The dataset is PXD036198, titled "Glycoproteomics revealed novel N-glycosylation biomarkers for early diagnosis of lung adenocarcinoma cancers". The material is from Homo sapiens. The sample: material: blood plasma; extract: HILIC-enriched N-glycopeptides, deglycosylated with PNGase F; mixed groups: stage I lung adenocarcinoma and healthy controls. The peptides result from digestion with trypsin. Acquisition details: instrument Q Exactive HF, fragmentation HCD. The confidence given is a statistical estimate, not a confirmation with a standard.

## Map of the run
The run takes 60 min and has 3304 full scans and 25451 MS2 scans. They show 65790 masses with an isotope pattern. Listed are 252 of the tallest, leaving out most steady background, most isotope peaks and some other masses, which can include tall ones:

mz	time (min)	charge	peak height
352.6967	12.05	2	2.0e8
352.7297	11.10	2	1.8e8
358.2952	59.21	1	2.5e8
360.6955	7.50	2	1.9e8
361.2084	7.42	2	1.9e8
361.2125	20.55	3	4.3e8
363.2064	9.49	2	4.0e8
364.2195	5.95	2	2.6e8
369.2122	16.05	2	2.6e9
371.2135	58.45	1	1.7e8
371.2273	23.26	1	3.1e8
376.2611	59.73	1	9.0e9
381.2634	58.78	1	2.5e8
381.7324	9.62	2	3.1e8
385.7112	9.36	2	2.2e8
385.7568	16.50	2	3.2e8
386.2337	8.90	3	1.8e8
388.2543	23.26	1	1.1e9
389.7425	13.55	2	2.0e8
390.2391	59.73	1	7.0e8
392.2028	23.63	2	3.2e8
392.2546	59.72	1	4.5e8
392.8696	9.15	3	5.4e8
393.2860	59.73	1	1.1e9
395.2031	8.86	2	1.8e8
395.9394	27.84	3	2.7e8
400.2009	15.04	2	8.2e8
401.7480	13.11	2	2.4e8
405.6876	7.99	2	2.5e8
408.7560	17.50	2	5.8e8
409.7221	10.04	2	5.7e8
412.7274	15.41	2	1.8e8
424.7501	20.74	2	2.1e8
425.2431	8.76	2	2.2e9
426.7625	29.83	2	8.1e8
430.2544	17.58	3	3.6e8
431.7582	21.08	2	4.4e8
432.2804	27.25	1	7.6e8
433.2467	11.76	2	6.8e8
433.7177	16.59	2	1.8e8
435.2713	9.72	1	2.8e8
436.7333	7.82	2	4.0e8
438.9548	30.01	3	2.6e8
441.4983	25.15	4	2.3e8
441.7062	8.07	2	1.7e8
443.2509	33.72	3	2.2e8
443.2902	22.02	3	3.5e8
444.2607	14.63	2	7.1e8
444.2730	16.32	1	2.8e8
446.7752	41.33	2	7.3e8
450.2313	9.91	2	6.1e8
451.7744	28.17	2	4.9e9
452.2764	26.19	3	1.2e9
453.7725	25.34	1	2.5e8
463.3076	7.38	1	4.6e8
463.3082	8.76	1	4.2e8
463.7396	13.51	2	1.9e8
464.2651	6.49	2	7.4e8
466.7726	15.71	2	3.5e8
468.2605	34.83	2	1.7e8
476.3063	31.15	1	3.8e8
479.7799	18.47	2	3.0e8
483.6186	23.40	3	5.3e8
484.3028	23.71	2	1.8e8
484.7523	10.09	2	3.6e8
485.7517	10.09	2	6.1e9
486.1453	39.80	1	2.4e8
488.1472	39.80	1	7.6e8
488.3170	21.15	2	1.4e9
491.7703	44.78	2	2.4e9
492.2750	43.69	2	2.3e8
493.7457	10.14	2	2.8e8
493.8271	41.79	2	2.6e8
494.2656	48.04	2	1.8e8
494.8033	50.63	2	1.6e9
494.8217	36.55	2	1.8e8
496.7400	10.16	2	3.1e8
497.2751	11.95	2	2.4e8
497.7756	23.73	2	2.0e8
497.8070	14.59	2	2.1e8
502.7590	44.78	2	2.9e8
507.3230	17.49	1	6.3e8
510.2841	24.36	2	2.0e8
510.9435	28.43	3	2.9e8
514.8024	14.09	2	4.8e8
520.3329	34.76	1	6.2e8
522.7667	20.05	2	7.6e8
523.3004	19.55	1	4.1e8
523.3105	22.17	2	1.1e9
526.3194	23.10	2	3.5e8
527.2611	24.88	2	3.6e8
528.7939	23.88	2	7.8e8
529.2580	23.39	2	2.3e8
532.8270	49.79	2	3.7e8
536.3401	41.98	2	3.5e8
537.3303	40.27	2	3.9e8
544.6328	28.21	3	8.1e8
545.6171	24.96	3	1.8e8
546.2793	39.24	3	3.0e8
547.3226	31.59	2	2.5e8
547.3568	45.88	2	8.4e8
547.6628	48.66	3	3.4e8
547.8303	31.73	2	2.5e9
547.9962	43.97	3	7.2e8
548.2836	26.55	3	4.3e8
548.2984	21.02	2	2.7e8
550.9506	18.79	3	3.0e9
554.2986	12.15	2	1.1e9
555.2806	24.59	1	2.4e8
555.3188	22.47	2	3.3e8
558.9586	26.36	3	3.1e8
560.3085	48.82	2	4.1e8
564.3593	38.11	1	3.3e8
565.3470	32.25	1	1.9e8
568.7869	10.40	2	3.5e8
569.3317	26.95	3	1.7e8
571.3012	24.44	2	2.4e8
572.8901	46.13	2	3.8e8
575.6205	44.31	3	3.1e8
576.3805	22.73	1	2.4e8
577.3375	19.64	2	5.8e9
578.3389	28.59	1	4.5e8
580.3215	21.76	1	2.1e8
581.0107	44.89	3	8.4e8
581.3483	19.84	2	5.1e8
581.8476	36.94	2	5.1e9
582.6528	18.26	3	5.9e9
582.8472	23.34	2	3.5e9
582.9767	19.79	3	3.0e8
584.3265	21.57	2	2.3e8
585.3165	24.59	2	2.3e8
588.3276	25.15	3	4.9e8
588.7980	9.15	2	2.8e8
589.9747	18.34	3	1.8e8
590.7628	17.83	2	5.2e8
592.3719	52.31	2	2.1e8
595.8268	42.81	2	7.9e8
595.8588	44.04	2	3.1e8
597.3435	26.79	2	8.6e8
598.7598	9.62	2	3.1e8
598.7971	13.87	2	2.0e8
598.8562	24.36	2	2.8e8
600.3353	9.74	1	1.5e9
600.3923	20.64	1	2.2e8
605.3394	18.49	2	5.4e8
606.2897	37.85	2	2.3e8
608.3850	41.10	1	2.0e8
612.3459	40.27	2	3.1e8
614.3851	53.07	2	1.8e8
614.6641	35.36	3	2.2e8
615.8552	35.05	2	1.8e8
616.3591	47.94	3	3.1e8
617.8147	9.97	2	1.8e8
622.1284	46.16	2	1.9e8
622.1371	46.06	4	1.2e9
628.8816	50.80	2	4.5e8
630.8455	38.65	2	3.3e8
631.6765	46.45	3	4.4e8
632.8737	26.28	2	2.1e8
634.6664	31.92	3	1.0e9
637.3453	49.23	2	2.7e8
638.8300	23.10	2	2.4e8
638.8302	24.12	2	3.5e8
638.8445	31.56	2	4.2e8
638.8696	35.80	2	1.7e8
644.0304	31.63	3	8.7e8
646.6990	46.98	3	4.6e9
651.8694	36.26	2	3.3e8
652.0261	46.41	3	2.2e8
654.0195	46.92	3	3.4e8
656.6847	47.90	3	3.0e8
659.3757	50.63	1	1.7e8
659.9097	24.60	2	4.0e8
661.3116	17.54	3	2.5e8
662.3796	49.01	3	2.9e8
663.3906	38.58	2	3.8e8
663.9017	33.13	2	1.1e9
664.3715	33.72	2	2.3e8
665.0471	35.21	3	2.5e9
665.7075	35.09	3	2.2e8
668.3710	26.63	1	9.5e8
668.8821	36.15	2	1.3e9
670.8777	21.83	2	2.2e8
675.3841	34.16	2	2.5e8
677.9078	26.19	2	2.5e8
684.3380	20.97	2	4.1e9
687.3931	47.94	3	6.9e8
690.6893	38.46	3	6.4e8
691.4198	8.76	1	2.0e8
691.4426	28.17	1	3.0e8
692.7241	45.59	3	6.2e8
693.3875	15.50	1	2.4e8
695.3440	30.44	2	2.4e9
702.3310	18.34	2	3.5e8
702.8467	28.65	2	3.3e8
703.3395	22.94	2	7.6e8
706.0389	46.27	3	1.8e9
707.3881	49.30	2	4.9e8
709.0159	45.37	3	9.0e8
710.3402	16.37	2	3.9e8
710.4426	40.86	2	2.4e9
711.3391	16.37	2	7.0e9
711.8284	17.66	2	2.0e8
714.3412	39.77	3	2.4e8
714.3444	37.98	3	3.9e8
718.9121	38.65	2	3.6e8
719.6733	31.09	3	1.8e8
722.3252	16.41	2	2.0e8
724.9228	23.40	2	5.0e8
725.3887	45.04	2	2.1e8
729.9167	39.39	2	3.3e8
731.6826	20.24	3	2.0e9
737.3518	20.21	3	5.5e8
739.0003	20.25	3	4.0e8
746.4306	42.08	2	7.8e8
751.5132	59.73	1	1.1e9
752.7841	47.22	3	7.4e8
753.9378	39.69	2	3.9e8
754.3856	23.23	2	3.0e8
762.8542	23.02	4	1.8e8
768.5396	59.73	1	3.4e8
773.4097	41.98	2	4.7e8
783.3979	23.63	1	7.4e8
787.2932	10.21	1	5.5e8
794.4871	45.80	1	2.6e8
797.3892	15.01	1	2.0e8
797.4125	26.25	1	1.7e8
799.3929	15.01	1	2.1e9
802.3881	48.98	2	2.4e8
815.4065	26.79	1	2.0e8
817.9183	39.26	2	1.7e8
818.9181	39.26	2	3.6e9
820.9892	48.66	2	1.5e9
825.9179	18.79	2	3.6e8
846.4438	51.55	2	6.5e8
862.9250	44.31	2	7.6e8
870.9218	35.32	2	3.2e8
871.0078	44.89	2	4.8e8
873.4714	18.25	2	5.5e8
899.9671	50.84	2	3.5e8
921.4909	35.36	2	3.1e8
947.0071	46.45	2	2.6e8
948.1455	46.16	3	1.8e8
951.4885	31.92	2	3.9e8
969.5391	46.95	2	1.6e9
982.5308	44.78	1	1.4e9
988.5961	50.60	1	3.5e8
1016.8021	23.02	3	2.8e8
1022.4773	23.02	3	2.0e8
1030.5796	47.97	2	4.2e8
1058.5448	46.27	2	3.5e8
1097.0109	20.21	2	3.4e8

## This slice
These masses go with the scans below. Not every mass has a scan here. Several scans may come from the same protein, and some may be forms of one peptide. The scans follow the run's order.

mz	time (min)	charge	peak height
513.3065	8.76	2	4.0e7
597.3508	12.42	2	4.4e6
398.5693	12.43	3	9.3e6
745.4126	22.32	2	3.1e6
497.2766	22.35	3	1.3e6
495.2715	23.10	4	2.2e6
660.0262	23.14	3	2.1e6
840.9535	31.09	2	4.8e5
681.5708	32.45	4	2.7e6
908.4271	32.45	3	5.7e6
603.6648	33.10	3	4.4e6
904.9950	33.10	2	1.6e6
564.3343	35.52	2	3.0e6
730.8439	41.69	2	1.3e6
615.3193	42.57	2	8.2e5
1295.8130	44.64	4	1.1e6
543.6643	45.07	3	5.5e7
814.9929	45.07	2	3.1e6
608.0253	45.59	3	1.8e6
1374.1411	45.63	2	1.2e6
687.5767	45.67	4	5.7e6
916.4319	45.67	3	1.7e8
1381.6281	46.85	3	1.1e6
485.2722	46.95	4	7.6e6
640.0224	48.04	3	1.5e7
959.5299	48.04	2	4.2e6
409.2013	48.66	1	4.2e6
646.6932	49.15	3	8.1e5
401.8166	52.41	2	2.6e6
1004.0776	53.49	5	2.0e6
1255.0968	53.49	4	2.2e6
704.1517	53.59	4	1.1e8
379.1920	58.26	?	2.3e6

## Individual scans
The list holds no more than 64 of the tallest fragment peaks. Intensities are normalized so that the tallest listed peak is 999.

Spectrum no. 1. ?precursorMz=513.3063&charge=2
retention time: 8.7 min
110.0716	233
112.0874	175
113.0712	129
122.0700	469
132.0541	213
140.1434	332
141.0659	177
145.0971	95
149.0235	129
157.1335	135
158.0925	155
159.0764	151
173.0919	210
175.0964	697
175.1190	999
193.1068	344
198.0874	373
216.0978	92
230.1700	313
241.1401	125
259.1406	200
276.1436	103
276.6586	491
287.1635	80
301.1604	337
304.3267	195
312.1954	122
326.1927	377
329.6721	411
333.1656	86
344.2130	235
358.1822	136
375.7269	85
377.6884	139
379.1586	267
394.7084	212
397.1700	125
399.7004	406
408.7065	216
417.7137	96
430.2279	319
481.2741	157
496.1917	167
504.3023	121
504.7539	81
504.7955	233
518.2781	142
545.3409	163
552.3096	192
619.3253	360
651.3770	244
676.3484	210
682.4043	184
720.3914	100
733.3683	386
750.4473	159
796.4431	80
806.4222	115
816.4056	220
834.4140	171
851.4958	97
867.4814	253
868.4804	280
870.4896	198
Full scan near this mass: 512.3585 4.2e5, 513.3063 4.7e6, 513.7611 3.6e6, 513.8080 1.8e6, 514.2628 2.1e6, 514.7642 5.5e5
Proposed sequence: [+229.1629]-NHAVVTR
Posterior probability: 0.98
Protein: Serotransferrin (TF, P02787)
What each peak is:
  110.0716 imm. H
  112.0874 imm. R-17
  158.0925 y1-17
  175.1190 y1
  230.1700 whole tag
  259.1406 y2-17
  326.1927 b4(2+)
  344.2130 b1
  375.7269 b5(2+)
  481.2741 b2
  504.3023 prec-18(2+)
  504.7955 prec-17(2+)
  545.3409 y5
  552.3096 b3
  651.3770 b4
  682.4043 y6
  750.4473 b5
  851.4958 b6

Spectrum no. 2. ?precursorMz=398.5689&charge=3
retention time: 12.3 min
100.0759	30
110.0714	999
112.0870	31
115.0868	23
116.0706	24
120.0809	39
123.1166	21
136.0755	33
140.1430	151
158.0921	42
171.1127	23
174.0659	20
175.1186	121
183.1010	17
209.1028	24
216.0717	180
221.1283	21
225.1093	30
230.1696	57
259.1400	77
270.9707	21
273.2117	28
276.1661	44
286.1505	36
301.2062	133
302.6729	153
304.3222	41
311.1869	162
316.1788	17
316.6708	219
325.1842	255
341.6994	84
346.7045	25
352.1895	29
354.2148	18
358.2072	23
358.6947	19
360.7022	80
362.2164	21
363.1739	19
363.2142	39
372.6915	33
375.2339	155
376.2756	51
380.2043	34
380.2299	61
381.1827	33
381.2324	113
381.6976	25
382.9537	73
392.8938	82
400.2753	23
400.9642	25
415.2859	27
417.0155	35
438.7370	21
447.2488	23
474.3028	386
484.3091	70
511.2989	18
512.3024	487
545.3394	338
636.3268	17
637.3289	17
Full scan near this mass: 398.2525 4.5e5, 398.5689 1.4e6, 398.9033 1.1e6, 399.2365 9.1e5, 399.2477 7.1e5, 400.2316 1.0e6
Against scan 1, the neutral mass is about 168.09 Da heavier. Recurring here: scan 1's y1 and y5. Moved by the same mass: scan 1's b1 to 512.3024 (b3 here).
Proposed sequence: [+229.1629]-APNHAVVTR
Posterior probability: 0.99
Protein: Serotransferrin (TF, P02787)
What each peak is:
  110.0714 imm. H
  112.0870 imm. R-17
  158.0921 y1-17
  171.1127 AV internal
  175.1186 y1
  209.1028 HA internal
  230.1696 whole tag
  259.1400 y2-17
  273.2117 a1
  276.1661 y2
  301.2062 b1
  316.1788 b4-18(2+)
  316.6708 b4-17(2+)
  325.1842 b4(2+)
  341.6994 y6(2+)
  352.1895 b5-17(2+)
  358.2072 y3-17
  360.7022 b5(2+)
  375.2339 y3
  392.8938 prec-17(3+)
  438.7370 y8-17(2+)
  447.2488 y8(2+)
  474.3028 y4
  484.3091 a3
  512.3024 b3
  545.3394 y5

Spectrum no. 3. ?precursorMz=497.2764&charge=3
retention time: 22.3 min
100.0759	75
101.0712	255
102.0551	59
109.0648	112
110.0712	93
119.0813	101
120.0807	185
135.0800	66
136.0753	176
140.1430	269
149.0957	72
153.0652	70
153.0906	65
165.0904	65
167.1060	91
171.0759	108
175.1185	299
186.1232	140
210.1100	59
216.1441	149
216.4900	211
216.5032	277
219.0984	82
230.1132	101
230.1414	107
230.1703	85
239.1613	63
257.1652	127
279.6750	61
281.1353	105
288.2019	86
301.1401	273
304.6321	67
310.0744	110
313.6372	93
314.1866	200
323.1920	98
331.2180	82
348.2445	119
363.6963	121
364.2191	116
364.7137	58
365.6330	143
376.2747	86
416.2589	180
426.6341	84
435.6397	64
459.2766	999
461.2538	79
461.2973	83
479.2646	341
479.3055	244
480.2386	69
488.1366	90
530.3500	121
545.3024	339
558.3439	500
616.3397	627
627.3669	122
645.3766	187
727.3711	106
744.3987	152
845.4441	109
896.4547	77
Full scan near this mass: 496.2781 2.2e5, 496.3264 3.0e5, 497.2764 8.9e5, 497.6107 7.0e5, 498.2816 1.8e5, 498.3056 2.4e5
Proposed sequence: [+229.1629]-TQVSTQAEQLR
Posterior probability: 0.99
Protein: Apolipoprotein A-IV (APOA4, P06727)
What each peak is:
  101.0712 imm. Q
  102.0551 imm. E
  175.1185 y1
  230.1132 TQ internal
  230.1703 whole tag
  288.2019 y2
  331.2180 b1
  363.6963 y6-18(2+)
  416.2589 y3
  459.2766 b2
  530.3500 a3
  545.3024 y4
  558.3439 b3
  616.3397 y5
  627.3669 b4-18
  645.3766 b4
  727.3711 y6-17
  744.3987 y6
  845.4441 y7

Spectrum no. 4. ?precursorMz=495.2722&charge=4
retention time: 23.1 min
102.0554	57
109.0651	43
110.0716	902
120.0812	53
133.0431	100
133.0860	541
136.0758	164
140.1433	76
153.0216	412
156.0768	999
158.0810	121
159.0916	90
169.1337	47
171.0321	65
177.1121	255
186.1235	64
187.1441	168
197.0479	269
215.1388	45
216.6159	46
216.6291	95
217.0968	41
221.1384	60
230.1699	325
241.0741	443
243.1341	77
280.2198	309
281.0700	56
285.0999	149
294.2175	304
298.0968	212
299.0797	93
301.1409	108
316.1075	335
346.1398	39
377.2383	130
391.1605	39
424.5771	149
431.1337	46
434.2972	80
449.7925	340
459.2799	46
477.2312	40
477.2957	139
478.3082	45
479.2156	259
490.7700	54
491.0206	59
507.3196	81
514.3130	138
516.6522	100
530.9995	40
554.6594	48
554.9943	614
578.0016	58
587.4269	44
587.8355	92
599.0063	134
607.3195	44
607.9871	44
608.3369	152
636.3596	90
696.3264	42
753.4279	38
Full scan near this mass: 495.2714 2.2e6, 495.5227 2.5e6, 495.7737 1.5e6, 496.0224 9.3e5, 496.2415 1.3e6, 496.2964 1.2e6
Proposed sequence: [+229.1629]-K[+229.1629]PVDEYK[+229.1629]DC[+57.0215]H
Posterior probability: 0.98
Protein: Serotransferrin (TF, P02787)
What each peak is:
  102.0554 imm. E
  110.0716 imm. H
  133.0431 imm. C(cam)
  136.0758 imm. Y
  156.0768 y1
  230.1699 whole tag
  294.2175 b1(2+)
  298.0968 y2-18
  316.1075 y2
  431.1337 y3
  449.7925 b4(2+)
  490.7700 prec-18(4+)
  491.0206 prec-17(4+)
  514.3130 b5(2+)
  516.6522 b7(3+)
  554.9943 b8(3+)
  587.4269 b1
  608.3369 b9(3+)
  636.3596 YK[+229.1629]D internal
  696.3264 y9(2+)

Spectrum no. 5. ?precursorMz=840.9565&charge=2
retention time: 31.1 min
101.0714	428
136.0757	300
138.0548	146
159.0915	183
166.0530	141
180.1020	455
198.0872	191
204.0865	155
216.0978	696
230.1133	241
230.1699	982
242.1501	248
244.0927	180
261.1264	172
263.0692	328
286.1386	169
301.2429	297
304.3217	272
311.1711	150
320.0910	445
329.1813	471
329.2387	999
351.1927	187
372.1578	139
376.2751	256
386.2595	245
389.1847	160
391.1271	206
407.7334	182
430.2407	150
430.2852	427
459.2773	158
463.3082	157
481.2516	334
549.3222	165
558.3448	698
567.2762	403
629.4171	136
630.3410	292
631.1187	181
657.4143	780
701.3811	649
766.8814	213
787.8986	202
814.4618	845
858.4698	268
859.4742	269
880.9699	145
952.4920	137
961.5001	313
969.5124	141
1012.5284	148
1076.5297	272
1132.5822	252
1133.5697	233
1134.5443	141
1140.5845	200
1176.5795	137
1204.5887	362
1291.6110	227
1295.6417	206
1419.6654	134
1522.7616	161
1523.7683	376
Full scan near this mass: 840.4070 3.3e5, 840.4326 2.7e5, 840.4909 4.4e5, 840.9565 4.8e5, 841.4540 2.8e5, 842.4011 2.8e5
Proposed sequence: [+229.1629]-GVYYQGGTYSK[+229.1629]
Posterior probability: 0.60
Other possibilities: something else - 0.40
Protein: Fibrinogen gamma chain (FGG, P02679), if the peptide is right
What each peak is:
  101.0714 imm. Q
  136.0757 imm. Y
  230.1699 whole tag
  376.2751 y1
  386.2595 b2
  463.3082 y2
  549.3222 b3
  952.4920 y7-17
  969.5124 y7
  1132.5822 y8
  1295.6417 y9

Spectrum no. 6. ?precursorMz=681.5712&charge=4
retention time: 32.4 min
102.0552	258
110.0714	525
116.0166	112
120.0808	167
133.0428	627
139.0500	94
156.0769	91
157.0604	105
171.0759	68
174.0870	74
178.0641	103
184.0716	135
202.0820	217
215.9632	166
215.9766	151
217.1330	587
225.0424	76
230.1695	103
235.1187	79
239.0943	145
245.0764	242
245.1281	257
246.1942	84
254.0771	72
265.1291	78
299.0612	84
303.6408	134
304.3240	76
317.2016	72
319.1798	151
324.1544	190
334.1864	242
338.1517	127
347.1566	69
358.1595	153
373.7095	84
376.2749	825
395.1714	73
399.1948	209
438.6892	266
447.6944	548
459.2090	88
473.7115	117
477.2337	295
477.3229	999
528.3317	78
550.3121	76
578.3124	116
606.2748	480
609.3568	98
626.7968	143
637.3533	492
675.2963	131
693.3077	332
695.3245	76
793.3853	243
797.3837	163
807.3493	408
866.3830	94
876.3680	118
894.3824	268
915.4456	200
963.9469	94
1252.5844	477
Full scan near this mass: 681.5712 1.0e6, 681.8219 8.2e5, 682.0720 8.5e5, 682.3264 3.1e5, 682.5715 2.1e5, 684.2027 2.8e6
Proposed sequence: [+229.1629]-SC[+57.0215]ESNSPFPVHPGTAEC[+57.0215]C[+57.0215]TK[+229.1629]
Posterior probability: 0.99
Protein: Vitamin D-binding protein (GC, P02774)
What each peak is:
  102.0552 imm. E
  110.0714 imm. H
  120.0808 imm. F
  133.0428 imm. C(cam)
  174.0870 SN-28 internal
  184.0716 SN-18 internal
  202.0820 SN internal
  217.1330 PF-28 internal
  230.1695 whole tag
  235.1187 HP internal
  245.1281 PF internal
  317.2016 b1
  319.1798 y3(2+)
  334.1864 PVH internal
  376.2749 y1
  399.1948 y4(2+)
  477.2337 b2
  477.3229 y2
  606.2748 b3
  626.7968 y9(2+)
  637.3533 y3
  675.2963 b4-18
  693.3077 b4
  695.3245 y10(2+)
  793.3853 y12(2+)
  797.3837 y4
  807.3493 b5
  866.3830 a6
  876.3680 b6-18
  894.3824 b6
  915.4456 y14(2+)
  963.9469 b16(2+)
  1252.5844 y9

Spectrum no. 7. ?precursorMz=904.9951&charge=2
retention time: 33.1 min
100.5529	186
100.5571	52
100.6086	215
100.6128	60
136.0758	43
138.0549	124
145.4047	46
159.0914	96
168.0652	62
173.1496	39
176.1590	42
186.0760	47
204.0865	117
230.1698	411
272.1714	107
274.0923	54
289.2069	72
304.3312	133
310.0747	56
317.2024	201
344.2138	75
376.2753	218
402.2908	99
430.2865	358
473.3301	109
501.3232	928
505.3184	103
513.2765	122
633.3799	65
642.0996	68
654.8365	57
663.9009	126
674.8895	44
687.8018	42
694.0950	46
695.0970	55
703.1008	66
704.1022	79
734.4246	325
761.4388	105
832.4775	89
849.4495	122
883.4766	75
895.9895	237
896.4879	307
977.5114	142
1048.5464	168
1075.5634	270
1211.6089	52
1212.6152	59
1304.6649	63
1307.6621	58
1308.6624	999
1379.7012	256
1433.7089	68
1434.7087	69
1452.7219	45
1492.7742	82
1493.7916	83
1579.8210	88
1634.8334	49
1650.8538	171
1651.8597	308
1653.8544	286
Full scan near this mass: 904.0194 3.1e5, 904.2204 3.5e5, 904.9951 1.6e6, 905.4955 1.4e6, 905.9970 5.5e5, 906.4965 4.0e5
Proposed sequence: [+229.1629]-SLAPYAQDTQEK[+229.1629]
Posterior probability: 0.99
Protein: Apolipoprotein A-IV (APOA4, P06727)
What each peak is:
  136.0758 imm. Y
  230.1698 whole tag
  289.2069 a1
  317.2024 b1
  376.2753 y1
  402.2908 a2
  430.2865 b2
  473.3301 a3
  501.3232 b3
  505.3184 y2
  633.3799 y3
  654.8365 y9(2+)
  734.4246 y4
  761.4388 b5
  832.4775 b6
  849.4495 y5
  895.9895 prec-18(2+)
  896.4879 prec-17(2+)
  977.5114 y6
  1048.5464 y7
  1075.5634 b8
  1211.6089 y8
  1212.6152 y8 13C
  1304.6649 b10
  1308.6624 y9
  1379.7012 y10
  1433.7089 b11
  1434.7087 b11 13C
  1492.7742 y11

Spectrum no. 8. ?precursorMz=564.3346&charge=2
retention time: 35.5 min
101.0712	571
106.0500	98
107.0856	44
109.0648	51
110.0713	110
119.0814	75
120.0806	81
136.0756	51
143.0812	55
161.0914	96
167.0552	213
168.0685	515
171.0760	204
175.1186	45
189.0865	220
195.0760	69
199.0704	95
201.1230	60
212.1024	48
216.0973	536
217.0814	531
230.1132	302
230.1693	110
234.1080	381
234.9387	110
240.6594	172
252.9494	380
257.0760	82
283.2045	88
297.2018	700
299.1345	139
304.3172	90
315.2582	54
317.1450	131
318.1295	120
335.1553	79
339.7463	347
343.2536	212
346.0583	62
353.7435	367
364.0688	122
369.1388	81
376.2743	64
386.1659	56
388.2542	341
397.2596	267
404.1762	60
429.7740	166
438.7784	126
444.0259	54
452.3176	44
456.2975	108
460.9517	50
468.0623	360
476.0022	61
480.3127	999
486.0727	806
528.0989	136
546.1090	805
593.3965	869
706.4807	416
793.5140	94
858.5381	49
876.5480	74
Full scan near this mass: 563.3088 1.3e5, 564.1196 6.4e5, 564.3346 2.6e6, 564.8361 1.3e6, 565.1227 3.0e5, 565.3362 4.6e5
Proposed sequence: [+229.1629]-IHLISTQS
Posterior probability: 0.99
Protein: Fibrinogen gamma chain (FGG, P02679)
What each peak is:
  101.0712 imm. Q
  106.0500 y1
  110.0713 imm. H
  161.0914 ST-28 internal
  171.0760 ST-18 internal
  189.0865 ST internal
  201.1230 IS internal
  212.1024 TQ-18 internal
  216.0973 y2-18
  217.0814 y2-17
  230.1132 TQ internal
  230.1693 whole tag
  234.1080 y2
  315.2582 a1
  317.1450 y3-18
  318.1295 y3-17
  335.1553 y3
  343.2536 b1
  353.7435 b4(2+)
  388.2542 b5-18(2+)
  397.2596 b5(2+)
  404.1762 y4-18
  438.7784 b6-18(2+)
  452.3176 a2
  480.3127 b2
  593.3965 b3
  706.4807 b4
  793.5140 b5
  876.5480 b6-18

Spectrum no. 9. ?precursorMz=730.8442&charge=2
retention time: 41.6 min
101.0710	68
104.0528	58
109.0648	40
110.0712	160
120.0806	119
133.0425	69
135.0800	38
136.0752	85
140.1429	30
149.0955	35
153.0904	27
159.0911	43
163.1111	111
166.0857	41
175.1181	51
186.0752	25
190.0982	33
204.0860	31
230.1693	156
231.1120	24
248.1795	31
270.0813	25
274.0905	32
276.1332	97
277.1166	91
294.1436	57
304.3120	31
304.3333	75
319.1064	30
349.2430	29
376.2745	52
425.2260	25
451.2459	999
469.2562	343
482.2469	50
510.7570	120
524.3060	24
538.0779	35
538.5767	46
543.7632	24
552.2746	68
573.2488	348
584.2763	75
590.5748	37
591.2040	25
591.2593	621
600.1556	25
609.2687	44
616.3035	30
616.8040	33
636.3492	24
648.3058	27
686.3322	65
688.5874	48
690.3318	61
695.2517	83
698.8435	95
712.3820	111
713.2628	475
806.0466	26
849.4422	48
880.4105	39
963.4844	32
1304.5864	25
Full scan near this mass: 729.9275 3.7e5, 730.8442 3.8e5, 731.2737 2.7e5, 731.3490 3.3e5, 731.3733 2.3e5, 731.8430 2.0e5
Proposed sequence: [+229.1629]-FFTSHNGM[+15.9949]QF
Posterior probability: 0.90
Protein: Fibrinogen gamma chain (FGG, P02679)
What each peak is:
  101.0710 imm. Q
  104.0528 imm. M
  110.0712 imm. H
  120.0806 imm. F
  166.0857 y1
  230.1693 whole tag
  276.1332 y2-18
  277.1166 y2-17
  294.1436 y2
  349.2430 a1
  425.2260 b5(2+)
  482.2469 b6(2+)
  510.7570 b7(2+)
  524.3060 b2
  584.2763 b8(2+)
  648.3058 b9(2+)
  698.8435 prec-64(2+)
  712.3820 b4
  849.4422 b5
  963.4844 b6

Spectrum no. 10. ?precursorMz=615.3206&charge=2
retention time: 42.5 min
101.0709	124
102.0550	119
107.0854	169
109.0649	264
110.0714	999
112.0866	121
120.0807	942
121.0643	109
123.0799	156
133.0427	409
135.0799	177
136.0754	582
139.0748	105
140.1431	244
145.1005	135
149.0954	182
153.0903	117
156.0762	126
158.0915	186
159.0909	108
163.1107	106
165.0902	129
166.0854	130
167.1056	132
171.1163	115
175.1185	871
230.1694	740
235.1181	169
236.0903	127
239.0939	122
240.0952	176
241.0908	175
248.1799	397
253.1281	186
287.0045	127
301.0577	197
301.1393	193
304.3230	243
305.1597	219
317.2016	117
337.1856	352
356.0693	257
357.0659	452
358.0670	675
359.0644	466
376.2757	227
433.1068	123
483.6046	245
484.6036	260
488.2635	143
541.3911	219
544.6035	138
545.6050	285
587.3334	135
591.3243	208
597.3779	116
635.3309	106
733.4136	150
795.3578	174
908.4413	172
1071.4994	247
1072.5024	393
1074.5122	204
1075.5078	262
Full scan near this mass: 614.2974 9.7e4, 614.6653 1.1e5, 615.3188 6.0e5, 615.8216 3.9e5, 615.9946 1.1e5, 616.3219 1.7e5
Proposed sequence: [+229.1629]-SGNFC[+57.0215]LFR
Posterior probability: 0.99
Protein: Serotransferrin (TF, P02787)
What each peak is:
  112.0866 imm. R-17
  120.0807 imm. F
  133.0427 imm. C(cam)
  158.0915 y1-17
  175.1185 y1
  230.1694 whole tag
  305.1597 y2-17
  317.2016 b1
  488.2635 b3
  635.3309 b4
  795.3578 b5
  908.4413 b6

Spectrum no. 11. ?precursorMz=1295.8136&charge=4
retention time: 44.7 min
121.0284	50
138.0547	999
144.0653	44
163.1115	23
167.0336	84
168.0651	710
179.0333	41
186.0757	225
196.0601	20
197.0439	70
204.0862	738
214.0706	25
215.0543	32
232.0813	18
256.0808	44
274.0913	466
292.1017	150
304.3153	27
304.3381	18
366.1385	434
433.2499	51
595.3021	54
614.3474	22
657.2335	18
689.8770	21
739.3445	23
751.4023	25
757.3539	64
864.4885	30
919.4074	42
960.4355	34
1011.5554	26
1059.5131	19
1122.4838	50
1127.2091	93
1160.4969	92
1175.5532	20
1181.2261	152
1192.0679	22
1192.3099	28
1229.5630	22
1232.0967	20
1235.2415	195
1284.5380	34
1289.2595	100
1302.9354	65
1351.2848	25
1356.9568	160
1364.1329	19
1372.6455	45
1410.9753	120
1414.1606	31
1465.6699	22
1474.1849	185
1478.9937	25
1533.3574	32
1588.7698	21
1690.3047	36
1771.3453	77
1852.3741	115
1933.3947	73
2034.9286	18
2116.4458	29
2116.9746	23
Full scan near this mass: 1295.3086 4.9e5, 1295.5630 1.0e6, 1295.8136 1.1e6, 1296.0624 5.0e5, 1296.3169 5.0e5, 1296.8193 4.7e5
Proposed sequence: [+229.1629]-QQQHLFGSNVTDC[+57.0215]SGNFC[+57.0215]LFR with an N-glycan of about 2434 Da, composition not settled, taking the precursor as the M+2 isotope peak
Posterior probability: 0.90
Protein: Serotransferrin (TF, P02787)
What each peak is:
  138.0547 HexNAc fragment oxonium
  144.0653 HexNAc fragment oxonium
  168.0651 HexNAc-2H2O oxonium
  186.0757 HexNAc-H2O oxonium
  204.0862 HexNAc oxonium
  274.0913 NeuAc-H2O oxonium
  292.1017 NeuAc oxonium
  366.1385 HexHexNAc oxonium
  595.3021 y4
  614.3474 b3
  657.2335 HexHexNAcNeuAc oxonium
  751.4023 b4
  864.4885 b5
  1011.5554 b6
  1160.4969 y9
  1372.6455 Y0(2+)
  1474.1849 Y1(2+)

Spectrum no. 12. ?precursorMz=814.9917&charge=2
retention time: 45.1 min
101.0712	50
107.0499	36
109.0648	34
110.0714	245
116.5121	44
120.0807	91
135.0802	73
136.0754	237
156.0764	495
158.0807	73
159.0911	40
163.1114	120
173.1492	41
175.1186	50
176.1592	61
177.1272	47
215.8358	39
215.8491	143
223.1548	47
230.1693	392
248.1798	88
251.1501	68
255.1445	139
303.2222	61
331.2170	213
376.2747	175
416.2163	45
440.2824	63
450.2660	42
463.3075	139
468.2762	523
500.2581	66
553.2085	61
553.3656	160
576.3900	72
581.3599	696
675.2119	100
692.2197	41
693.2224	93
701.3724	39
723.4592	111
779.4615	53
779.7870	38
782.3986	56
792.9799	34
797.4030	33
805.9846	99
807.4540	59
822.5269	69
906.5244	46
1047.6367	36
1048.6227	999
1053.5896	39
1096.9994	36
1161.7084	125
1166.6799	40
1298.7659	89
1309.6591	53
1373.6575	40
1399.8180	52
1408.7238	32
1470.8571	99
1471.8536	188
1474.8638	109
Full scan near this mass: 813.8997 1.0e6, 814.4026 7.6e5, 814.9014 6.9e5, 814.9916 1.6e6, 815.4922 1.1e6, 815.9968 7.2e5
Proposed sequence: [+229.1629]-THLPEVFLSK[+229.1629]
Posterior probability: 0.99
Protein: Vitamin D-binding protein (GC, P02774)
What each peak is:
  110.0714 imm. H
  120.0807 imm. F
  223.1548 HL-28 internal
  230.1693 whole tag
  251.1501 HL internal
  303.2222 a1
  331.2170 b1
  376.2747 y1
  440.2824 a2
  450.2660 b2-18
  463.3075 y2
  468.2762 b2
  553.3656 a3
  576.3900 y3
  581.3599 b3
  723.4592 y4
  779.4615 a5
  805.9846 prec-18(2+)
  807.4540 b5
  822.5269 y5
  906.5244 b6
  1048.6227 y7
  1053.5896 b7
  1161.7084 y8
  1166.6799 b8
  1298.7659 y9

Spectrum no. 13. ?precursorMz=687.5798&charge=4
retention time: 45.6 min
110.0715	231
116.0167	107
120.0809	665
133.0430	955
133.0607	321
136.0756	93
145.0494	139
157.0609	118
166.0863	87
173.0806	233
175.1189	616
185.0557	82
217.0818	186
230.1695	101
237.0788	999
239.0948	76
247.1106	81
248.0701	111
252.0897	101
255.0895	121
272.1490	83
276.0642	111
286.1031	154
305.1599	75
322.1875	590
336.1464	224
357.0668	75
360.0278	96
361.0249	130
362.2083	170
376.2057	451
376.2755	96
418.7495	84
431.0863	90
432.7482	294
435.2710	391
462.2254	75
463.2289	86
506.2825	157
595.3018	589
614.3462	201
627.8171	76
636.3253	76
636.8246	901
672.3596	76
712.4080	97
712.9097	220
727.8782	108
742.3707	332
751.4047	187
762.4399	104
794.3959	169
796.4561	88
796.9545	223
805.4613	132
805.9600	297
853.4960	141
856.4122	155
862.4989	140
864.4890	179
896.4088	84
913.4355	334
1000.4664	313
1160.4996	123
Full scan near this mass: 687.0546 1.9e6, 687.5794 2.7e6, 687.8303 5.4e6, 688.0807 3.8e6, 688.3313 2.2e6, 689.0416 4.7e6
Proposed sequence: [+229.1629]-QQQHLFGSNVTDC[+57.0215]SGNFC[+57.0215]LFR as its M+3 isotope
Posterior probability: 0.98
Protein: Serotransferrin (TF, P02787)
What each peak is:
  110.0715 imm. H
  120.0809 imm. F
  133.0430 imm. C(cam)
  175.1189 y1
  217.0818 TD internal
  230.1695 whole tag
  248.0701 C[+57.0215]S internal
  276.0642 DC[+57.0215] internal
  305.1599 y2-17
  322.1875 y2
  376.2057 b4(2+)
  432.7482 b5(2+)
  435.2710 y3
  506.2825 b6(2+)
  595.3018 y4
  614.3462 b3
  742.3707 y5
  751.4047 b4
  856.4122 y6
  864.4890 b5
  896.4088 y7-17
  913.4355 y7
  1000.4664 y8
  1160.4996 y9

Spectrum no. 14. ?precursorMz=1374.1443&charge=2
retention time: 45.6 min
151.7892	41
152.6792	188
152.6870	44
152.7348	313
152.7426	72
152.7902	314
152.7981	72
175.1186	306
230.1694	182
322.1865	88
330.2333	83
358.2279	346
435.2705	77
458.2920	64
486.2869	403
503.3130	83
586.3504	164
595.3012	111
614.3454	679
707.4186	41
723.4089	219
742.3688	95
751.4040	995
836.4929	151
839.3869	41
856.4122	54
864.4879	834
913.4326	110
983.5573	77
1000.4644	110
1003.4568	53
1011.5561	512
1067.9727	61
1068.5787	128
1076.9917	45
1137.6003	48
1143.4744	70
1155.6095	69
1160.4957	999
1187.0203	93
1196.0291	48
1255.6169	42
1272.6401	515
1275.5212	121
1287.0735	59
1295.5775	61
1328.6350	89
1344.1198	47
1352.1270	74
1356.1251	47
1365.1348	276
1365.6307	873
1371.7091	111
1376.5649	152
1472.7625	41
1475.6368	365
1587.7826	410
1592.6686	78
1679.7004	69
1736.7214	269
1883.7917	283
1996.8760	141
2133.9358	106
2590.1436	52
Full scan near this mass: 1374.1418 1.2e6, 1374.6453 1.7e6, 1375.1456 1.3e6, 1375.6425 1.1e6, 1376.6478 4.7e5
Proposed sequence: [+229.1629]-QQQHLFGSN[+0.9840]VTDC[+57.0215]SGNFC[+57.0215]LFR as its M+2 isotope
Posterior probability: 0.80
Other possibilities: [+229.1629]-QQQHLFGSNVTDC[+57.0215]SGNFC[+57.0215]LFR as its M+3 isotope - 0.10
The 1 Da shift has two readings: isotope or deamidation.
Protein: Serotransferrin (TF, P02787)
What each peak is, assuming the first:
  175.1186 y1
  230.1694 whole tag
  322.1865 y2
  330.2333 a1
  358.2279 b1
  435.2705 y3
  458.2920 a2
  486.2869 b2
  586.3504 a3
  595.3012 y4
  614.3454 b3
  723.4089 a4
  742.3688 y5
  751.4040 b4
  836.4929 a5
  839.3869 y6-17
  856.4122 y6
  864.4879 b5
  913.4326 y7
  983.5573 a6
  1000.4644 y8
  1011.5561 b6
  1068.5787 b7
  1137.6003 b8-18
  1143.4744 y9-17
  1155.6095 b8
  1160.4957 y9
  1275.5212 y10
  1376.5649 y11
  1475.6368 y12
  2133.9358 b17-17

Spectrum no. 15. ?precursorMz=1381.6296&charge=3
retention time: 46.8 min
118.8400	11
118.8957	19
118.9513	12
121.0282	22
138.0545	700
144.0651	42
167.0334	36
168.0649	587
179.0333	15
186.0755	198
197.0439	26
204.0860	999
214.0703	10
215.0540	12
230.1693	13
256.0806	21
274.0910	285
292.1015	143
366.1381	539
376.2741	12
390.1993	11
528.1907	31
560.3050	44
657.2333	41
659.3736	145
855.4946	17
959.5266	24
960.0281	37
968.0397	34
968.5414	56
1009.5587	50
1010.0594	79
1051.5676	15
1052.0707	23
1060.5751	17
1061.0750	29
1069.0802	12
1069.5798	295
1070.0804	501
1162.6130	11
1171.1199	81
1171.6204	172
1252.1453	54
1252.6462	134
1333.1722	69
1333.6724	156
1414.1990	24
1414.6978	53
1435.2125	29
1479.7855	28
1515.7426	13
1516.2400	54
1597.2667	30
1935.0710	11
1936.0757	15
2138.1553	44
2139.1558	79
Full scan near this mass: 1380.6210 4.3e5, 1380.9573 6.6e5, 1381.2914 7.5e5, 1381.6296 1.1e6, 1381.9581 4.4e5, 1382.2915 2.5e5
Proposed sequence: [+229.1629]-C[+57.0215]GLVPVLAENYNK[+229.1629], glycosylated (about 2206 Da of glycan, composition uncertain), taking the precursor as the M+2 isotope peak
Posterior probability: 0.90
Protein: Serotransferrin (TF, P02787)
What each peak is:
  138.0545 HexNAc fragment oxonium
  144.0651 HexNAc fragment oxonium
  168.0649 HexNAc-2H2O oxonium
  186.0755 HexNAc-H2O oxonium
  204.0860 HexNAc oxonium
  230.1693 whole tag
  274.0910 NeuAc-H2O oxonium
  292.1015 NeuAc oxonium
  366.1381 HexHexNAc oxonium
  376.2741 y1
  390.1993 b1
  528.1907 Hex2HexNAc oxonium
  560.3050 b3
  657.2333 HexHexNAcNeuAc oxonium
  659.3736 b4
  855.4946 b6
  968.0397 Y0(2+)
  968.5414 Y0(2+) 13C
  1069.5798 Y1(2+)
  1070.0804 Y1(2+) 13C
  1171.1199 Y2(2+)
  1171.6204 Y2(2+) 13C
  1252.1453 Y3(2+)
  1252.6462 Y3(2+) 13C
  1333.1722 Y4(2+)
  1333.6724 Y4(2+) 13C
  1414.1990 Y5(2+)
  1414.6978 Y5(2+) 13C
  1935.0710 Y0
  1936.0757 Y0 13C
  2138.1553 Y1
  2139.1558 Y1 13C

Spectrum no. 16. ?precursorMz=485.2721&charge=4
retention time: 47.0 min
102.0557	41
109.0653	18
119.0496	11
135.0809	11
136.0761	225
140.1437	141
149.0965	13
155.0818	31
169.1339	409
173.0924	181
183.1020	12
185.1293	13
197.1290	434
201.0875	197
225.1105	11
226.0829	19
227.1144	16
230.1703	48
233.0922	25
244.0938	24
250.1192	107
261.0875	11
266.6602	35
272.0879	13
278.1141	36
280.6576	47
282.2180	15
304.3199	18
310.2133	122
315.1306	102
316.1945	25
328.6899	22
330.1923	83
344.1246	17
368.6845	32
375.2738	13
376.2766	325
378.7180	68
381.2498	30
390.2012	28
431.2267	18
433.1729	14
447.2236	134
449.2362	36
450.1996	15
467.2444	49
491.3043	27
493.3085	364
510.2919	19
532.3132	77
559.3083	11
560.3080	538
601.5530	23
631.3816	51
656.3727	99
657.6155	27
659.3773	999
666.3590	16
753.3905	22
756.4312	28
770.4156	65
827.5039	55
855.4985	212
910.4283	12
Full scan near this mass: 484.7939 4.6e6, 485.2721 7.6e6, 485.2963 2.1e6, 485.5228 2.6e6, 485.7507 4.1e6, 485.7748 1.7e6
Proposed sequence: [+229.1629]-C[+57.0215]GLVPVLAENYN[+0.9840]K[+229.1629] as its M+2 isotope
Posterior probability: 0.75
Other possibilities: [+229.1629]-C[+57.0215]GLVPVLAEN[+0.9840]YNK[+229.1629] as its M+2 isotope - 0.10
Protein: Serotransferrin (TF, P02787)
What each peak is, assuming the first:
  102.0557 imm. E
  136.0761 imm. Y
  169.1339 VP-28 internal
  173.0924 AE-28 internal
  185.1293 LA internal
  197.1290 VP internal
  201.0875 AE internal
  226.0829 EN-18 internal
  230.1703 whole tag
  244.0938 EN internal
  250.1192 NY-28 internal
  278.1141 NY internal
  310.2133 LVP internal
  315.1306 AEN internal
  376.2766 y1
  381.2498 PVLA internal
  390.2012 b1
  447.2236 b2
  491.3043 y2
  510.2919 PVLAE internal
  532.3132 a3
  560.3080 b3
  631.3816 a4
  659.3773 b4
  756.4312 b5
  827.5039 a6
  855.4985 b6

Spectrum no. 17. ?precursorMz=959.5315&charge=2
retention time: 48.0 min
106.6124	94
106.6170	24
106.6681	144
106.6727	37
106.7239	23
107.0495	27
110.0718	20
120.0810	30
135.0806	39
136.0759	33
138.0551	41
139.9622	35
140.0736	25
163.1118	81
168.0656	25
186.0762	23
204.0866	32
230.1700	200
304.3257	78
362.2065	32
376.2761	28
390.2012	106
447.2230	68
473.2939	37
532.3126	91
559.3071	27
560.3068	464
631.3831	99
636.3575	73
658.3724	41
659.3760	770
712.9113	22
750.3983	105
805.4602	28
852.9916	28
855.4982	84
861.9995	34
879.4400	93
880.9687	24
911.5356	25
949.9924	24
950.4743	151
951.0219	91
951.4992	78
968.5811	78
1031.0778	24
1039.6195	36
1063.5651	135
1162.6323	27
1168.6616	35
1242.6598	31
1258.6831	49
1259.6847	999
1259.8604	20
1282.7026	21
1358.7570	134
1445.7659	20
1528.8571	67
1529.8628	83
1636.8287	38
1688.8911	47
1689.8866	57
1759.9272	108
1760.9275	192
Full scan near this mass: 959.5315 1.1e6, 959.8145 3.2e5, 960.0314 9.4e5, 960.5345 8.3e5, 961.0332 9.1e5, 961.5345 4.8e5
Proposed sequence: [+229.1629]-C[+57.0215]GLVPVLAENYN[-17.0265]K[+229.1629]
Posterior probability: 0.90
Protein: Serotransferrin (TF, P02787)
What each peak is:
  136.0759 imm. Y
  230.1700 whole tag
  362.2065 a1
  376.2761 y1
  390.2012 b1
  447.2230 b2
  473.2939 y2
  532.3126 a3
  560.3068 b3
  631.3831 a4
  636.3575 y3
  659.3760 b4
  750.3983 y4
  855.4982 b6
  879.4400 y5
  950.4743 y6
  951.0219 prec-17(2+)
  968.5811 b7
  1039.6195 b8
  1063.5651 y7
  1162.6323 y8
  1168.6616 b9
  1242.6598 y9-17
  1259.6847 y9
  1282.7026 b10
  1358.7570 y10
  1445.7659 b11
  1528.8571 y12
  1529.8628 y12 13C

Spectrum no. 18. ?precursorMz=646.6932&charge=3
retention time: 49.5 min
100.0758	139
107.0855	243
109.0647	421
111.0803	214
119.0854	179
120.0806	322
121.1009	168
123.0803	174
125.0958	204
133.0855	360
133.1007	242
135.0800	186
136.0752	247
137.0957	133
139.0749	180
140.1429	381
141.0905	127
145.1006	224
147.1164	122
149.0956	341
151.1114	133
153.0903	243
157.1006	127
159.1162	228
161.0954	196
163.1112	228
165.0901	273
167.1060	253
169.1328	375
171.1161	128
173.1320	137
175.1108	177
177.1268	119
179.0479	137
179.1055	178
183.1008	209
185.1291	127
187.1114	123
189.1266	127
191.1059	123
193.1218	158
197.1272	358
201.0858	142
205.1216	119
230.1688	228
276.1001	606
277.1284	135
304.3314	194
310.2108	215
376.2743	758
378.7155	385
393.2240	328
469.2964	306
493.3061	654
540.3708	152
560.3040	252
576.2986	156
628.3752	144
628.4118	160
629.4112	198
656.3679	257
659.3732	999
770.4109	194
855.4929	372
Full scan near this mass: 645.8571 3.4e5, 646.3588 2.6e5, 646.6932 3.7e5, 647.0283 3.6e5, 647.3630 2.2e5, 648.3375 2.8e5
Proposed sequence: unassigned

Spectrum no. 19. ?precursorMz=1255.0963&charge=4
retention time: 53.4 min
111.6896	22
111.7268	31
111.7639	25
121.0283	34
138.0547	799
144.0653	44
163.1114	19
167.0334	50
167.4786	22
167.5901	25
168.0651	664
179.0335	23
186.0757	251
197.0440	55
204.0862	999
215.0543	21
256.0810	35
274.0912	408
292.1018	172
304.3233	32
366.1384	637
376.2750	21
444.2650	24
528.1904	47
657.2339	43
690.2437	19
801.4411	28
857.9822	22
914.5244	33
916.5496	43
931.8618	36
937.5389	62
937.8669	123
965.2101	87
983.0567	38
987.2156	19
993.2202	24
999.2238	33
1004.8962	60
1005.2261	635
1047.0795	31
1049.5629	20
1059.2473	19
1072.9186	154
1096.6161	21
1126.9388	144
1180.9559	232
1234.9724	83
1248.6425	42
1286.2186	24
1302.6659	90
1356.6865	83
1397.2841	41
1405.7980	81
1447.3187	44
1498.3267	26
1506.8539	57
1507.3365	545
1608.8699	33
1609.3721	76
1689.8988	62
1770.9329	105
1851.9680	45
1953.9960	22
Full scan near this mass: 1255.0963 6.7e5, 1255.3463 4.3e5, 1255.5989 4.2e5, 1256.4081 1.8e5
Proposed sequence: [+229.1629]-VDK[+229.1629]DLQSLEDILHQVEN[+2204.7724]K[+229.1629] as its M+2 isotope
Posterior probability: 0.90
Protein: Fibrinogen gamma chain (FGG, P02679)
What each peak is:
  138.0547 HexNAc fragment oxonium
  144.0653 HexNAc fragment oxonium
  168.0651 HexNAc-2H2O oxonium
  186.0757 HexNAc-H2O oxonium
  204.0862 HexNAc oxonium
  274.0912 NeuAc-H2O oxonium
  292.1018 NeuAc oxonium
  366.1384 HexHexNAc oxonium
  376.2750 y1
  444.2650 b2
  528.1904 Hex2HexNAc oxonium
  657.2339 HexHexNAcNeuAc oxonium
  801.4411 b10(2+)
  857.9822 b11(2+)
  914.5244 b12(2+)
  916.5496 b4
  937.5389 Y0(3+)
  937.8669 Y0(3+) 13C
  983.0567 b13(2+)
  1005.2261 Y1(3+)
  1047.0795 b14(2+)
  1072.9186 Y2(3+)
  1126.9388 Y3(3+)
  1180.9559 Y4(3+)
  1234.9724 Y5(3+)
  1405.7980 Y0(2+)
  1507.3365 Y1(2+)
  1608.8699 Y2(2+)
  1609.3721 Y2(2+) 13C
  1689.8988 Y3(2+)
  1770.9329 Y4(2+)

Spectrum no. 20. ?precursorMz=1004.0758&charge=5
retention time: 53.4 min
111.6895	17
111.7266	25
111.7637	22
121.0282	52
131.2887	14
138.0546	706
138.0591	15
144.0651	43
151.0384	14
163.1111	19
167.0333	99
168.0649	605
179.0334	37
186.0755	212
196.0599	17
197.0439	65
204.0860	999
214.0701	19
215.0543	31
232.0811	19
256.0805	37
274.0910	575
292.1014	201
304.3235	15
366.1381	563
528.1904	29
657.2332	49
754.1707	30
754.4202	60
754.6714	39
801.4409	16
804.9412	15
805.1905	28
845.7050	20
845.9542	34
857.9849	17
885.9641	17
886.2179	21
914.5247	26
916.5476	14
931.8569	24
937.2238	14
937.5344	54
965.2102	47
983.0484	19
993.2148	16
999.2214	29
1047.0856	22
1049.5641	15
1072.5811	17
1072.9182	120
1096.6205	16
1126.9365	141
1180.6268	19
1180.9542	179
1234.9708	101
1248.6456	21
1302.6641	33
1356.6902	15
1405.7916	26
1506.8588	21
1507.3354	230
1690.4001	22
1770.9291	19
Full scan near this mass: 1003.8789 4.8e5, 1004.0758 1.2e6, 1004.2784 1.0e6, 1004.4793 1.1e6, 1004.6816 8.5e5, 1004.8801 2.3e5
Proposed sequence: [+229.1629]-VDK[+229.1629]DLQSLEDILHQVEN[+2204.7724]K[+229.1629] as its M+1 isotope
Posterior probability: 0.90
Protein: Fibrinogen gamma chain (FGG, P02679)
What each peak is:
  138.0546 HexNAc fragment oxonium
  144.0651 HexNAc fragment oxonium
  168.0649 HexNAc-2H2O oxonium
  186.0755 HexNAc-H2O oxonium
  204.0860 HexNAc oxonium
  274.0910 NeuAc-H2O oxonium
  292.1014 NeuAc oxonium
  366.1381 HexHexNAc oxonium
  528.1904 Hex2HexNAc oxonium
  657.2332 HexHexNAcNeuAc oxonium
  754.1707 Y1(4+)
  754.4202 Y1(4+) 13C
  754.6714 Y1(4+) 13C2
  801.4409 b10(2+)
  804.9412 Y2(4+)
  805.1905 Y2(4+) 13C
  857.9849 b11(2+)
  885.9641 Y4(4+)
  886.2179 Y4(4+) 13C
  914.5247 b12(2+)
  916.5476 b4
  937.5344 Y0(3+)
  983.0484 b13(2+)
  1047.0856 b14(2+)
  1072.9182 Y2(3+)
  1096.6205 y7
  1126.9365 Y3(3+)
  1180.9542 Y4(3+)
  1234.9708 Y5(3+)
  1405.7916 Y0(2+)
  1507.3354 Y1(2+)
  1770.9291 Y4(2+)

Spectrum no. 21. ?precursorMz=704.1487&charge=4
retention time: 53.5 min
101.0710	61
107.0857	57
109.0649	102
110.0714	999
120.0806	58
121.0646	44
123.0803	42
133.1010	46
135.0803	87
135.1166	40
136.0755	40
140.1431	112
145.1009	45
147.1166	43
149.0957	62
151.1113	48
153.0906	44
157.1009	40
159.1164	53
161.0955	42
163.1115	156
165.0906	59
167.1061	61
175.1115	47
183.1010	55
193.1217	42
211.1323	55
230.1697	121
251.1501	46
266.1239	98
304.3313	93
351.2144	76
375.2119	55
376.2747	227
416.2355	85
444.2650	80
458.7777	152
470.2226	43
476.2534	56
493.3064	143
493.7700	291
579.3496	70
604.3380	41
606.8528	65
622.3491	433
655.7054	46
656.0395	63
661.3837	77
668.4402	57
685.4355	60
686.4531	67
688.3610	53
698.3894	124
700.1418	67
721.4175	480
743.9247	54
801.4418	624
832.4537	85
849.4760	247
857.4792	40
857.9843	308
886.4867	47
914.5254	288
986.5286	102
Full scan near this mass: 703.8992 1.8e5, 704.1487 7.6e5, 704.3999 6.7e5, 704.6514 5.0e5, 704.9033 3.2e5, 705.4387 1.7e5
Proposed sequence: [+229.1629]-VDK[+229.1629]DLQSLEDILHQVEN[+0.9840]K[+229.1629] as its M+2 isotope
Posterior probability: 0.65
Other possibilities: [+229.1629]-VDK[+229.1629]DLQSLEDILHQ[+0.9840]VENK[+229.1629] as its M+2 isotope - 0.15; [+229.1629]-VDK[+229.1629]DLQSLEDILHQVENK[+229.1629] as its M+3 isotope - 0.10
The 1 Da shift has two readings: isotope or deamidation.
Protein: Fibrinogen gamma chain (FGG, P02679)
What each peak is, assuming the first:
  101.0710 imm. Q
  110.0714 imm. H
  230.1697 whole tag
  251.1501 LH internal
  266.1239 HQ internal
  376.2747 y1
  444.2650 b2
  458.7777 b4(2+)
  579.3496 b6(2+)
  655.7054 b13(3+)
  656.0395 b13(3+) 13C
  698.3894 b14(3+)
  743.9247 b9(2+)
  801.4418 b10(2+)
  849.4760 b11-17(2+)
  857.9843 b11(2+)
  914.5254 b12(2+)

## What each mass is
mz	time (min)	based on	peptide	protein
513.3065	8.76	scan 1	[+229.1629]-NHAVVTR	TF
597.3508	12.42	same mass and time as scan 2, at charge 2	[+229.1629]-APNHAVVTR	TF
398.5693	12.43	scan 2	[+229.1629]-APNHAVVTR	TF
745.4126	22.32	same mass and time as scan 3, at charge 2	[+229.1629]-TQVSTQAEQLR	APOA4
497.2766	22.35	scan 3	[+229.1629]-TQVSTQAEQLR	APOA4
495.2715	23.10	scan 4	[+229.1629]-K[+229.1629]PVDEYK[+229.1629]DC[+57.0215]H	TF
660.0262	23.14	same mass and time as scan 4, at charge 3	[+229.1629]-K[+229.1629]PVDEYK[+229.1629]DC[+57.0215]H	TF
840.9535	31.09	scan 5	[+229.1629]-GVYYQGGTYSK[+229.1629] (uncertain)	FGG, if the peptide is right
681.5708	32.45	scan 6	[+229.1629]-SC[+57.0215]ESNSPFPVHPGTAEC[+57.0215]C[+57.0215]TK[+229.1629]	GC
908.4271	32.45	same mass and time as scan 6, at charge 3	[+229.1629]-SC[+57.0215]ESNSPFPVHPGTAEC[+57.0215]C[+57.0215]TK[+229.1629]	GC
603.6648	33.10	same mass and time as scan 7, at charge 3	[+229.1629]-SLAPYAQDTQEK[+229.1629]	APOA4
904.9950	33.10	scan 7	[+229.1629]-SLAPYAQDTQEK[+229.1629]	APOA4
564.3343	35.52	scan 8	[+229.1629]-IHLISTQS	FGG
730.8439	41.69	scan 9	[+229.1629]-FFTSHNGM[+15.9949]QF	FGG
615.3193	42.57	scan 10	[+229.1629]-SGNFC[+57.0215]LFR	TF
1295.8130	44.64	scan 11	[+229.1629]-QQQHLFGSNVTDC[+57.0215]SGNFC[+57.0215]LFR, glycosylated (about 2434 Da of glycan, composition uncertain), taking the precursor as the M+2 isotope peak	TF
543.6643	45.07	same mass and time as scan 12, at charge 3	[+229.1629]-THLPEVFLSK[+229.1629]	GC
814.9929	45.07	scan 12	[+229.1629]-THLPEVFLSK[+229.1629]	GC
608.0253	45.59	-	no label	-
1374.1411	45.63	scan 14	[+229.1629]-QQQHLFGSN[+0.9840]VTDC[+57.0215]SGNFC[+57.0215]LFR as its M+2 isotope (uncertain)	TF
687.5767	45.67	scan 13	[+229.1629]-QQQHLFGSNVTDC[+57.0215]SGNFC[+57.0215]LFR as its M+3 isotope	TF
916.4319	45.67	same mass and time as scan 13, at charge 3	[+229.1629]-QQQHLFGSNVTDC[+57.0215]SGNFC[+57.0215]LFR as its M+3 isotope	TF
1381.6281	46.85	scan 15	[+229.1629]-C[+57.0215]GLVPVLAENYNK[+229.1629] with an N-glycan of about 2206 Da, composition not settled, taking the precursor as the M+2 isotope peak	TF
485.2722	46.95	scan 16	[+229.1629]-C[+57.0215]GLVPVLAENYN[+0.9840]K[+229.1629] as its M+2 isotope (uncertain)	TF
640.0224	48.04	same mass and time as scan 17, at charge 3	[+229.1629]-C[+57.0215]GLVPVLAENYN[-17.0265]K[+229.1629]	TF
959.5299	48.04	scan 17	[+229.1629]-C[+57.0215]GLVPVLAENYN[-17.0265]K[+229.1629]	TF
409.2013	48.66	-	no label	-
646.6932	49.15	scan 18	no label	-
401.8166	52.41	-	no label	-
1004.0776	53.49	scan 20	[+229.1629]-VDK[+229.1629]DLQSLEDILHQVEN[+2204.7724]K[+229.1629] as its M+1 isotope	FGG
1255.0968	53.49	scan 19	[+229.1629]-VDK[+229.1629]DLQSLEDILHQVEN[+2204.7724]K[+229.1629] as its M+2 isotope	FGG
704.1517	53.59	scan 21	[+229.1629]-VDK[+229.1629]DLQSLEDILHQVEN[+0.9840]K[+229.1629] as its M+2 isotope (uncertain)	FGG
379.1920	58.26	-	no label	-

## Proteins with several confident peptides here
- Scans 1, 2, 4, 10, 11, 13, 14, 15, 16 and 17: 6 peptides of Serotransferrin (TF, P02787). These scans cover residues 252-261, 421-433, 601-609 and 622-642 of its 698 residues.
- Scans 3 and 7: 2 peptides of Apolipoprotein A-IV (APOA4, P06727). These scans cover residues 144-154 and 222-233 of its 396 residues.
- Scans 6 and 12: 2 peptides of Vitamin D-binding protein (GC, P02774). These scans cover residues 95-114 and 354-363 of its 474 residues.
- Scans 8, 9, 19, 20 and 21: 3 peptides of Fibrinogen gamma chain (FGG, P02679). These scans cover residues 62-79, 259-266 and 329-338 of its 453 residues. Scan 5 may belong here too.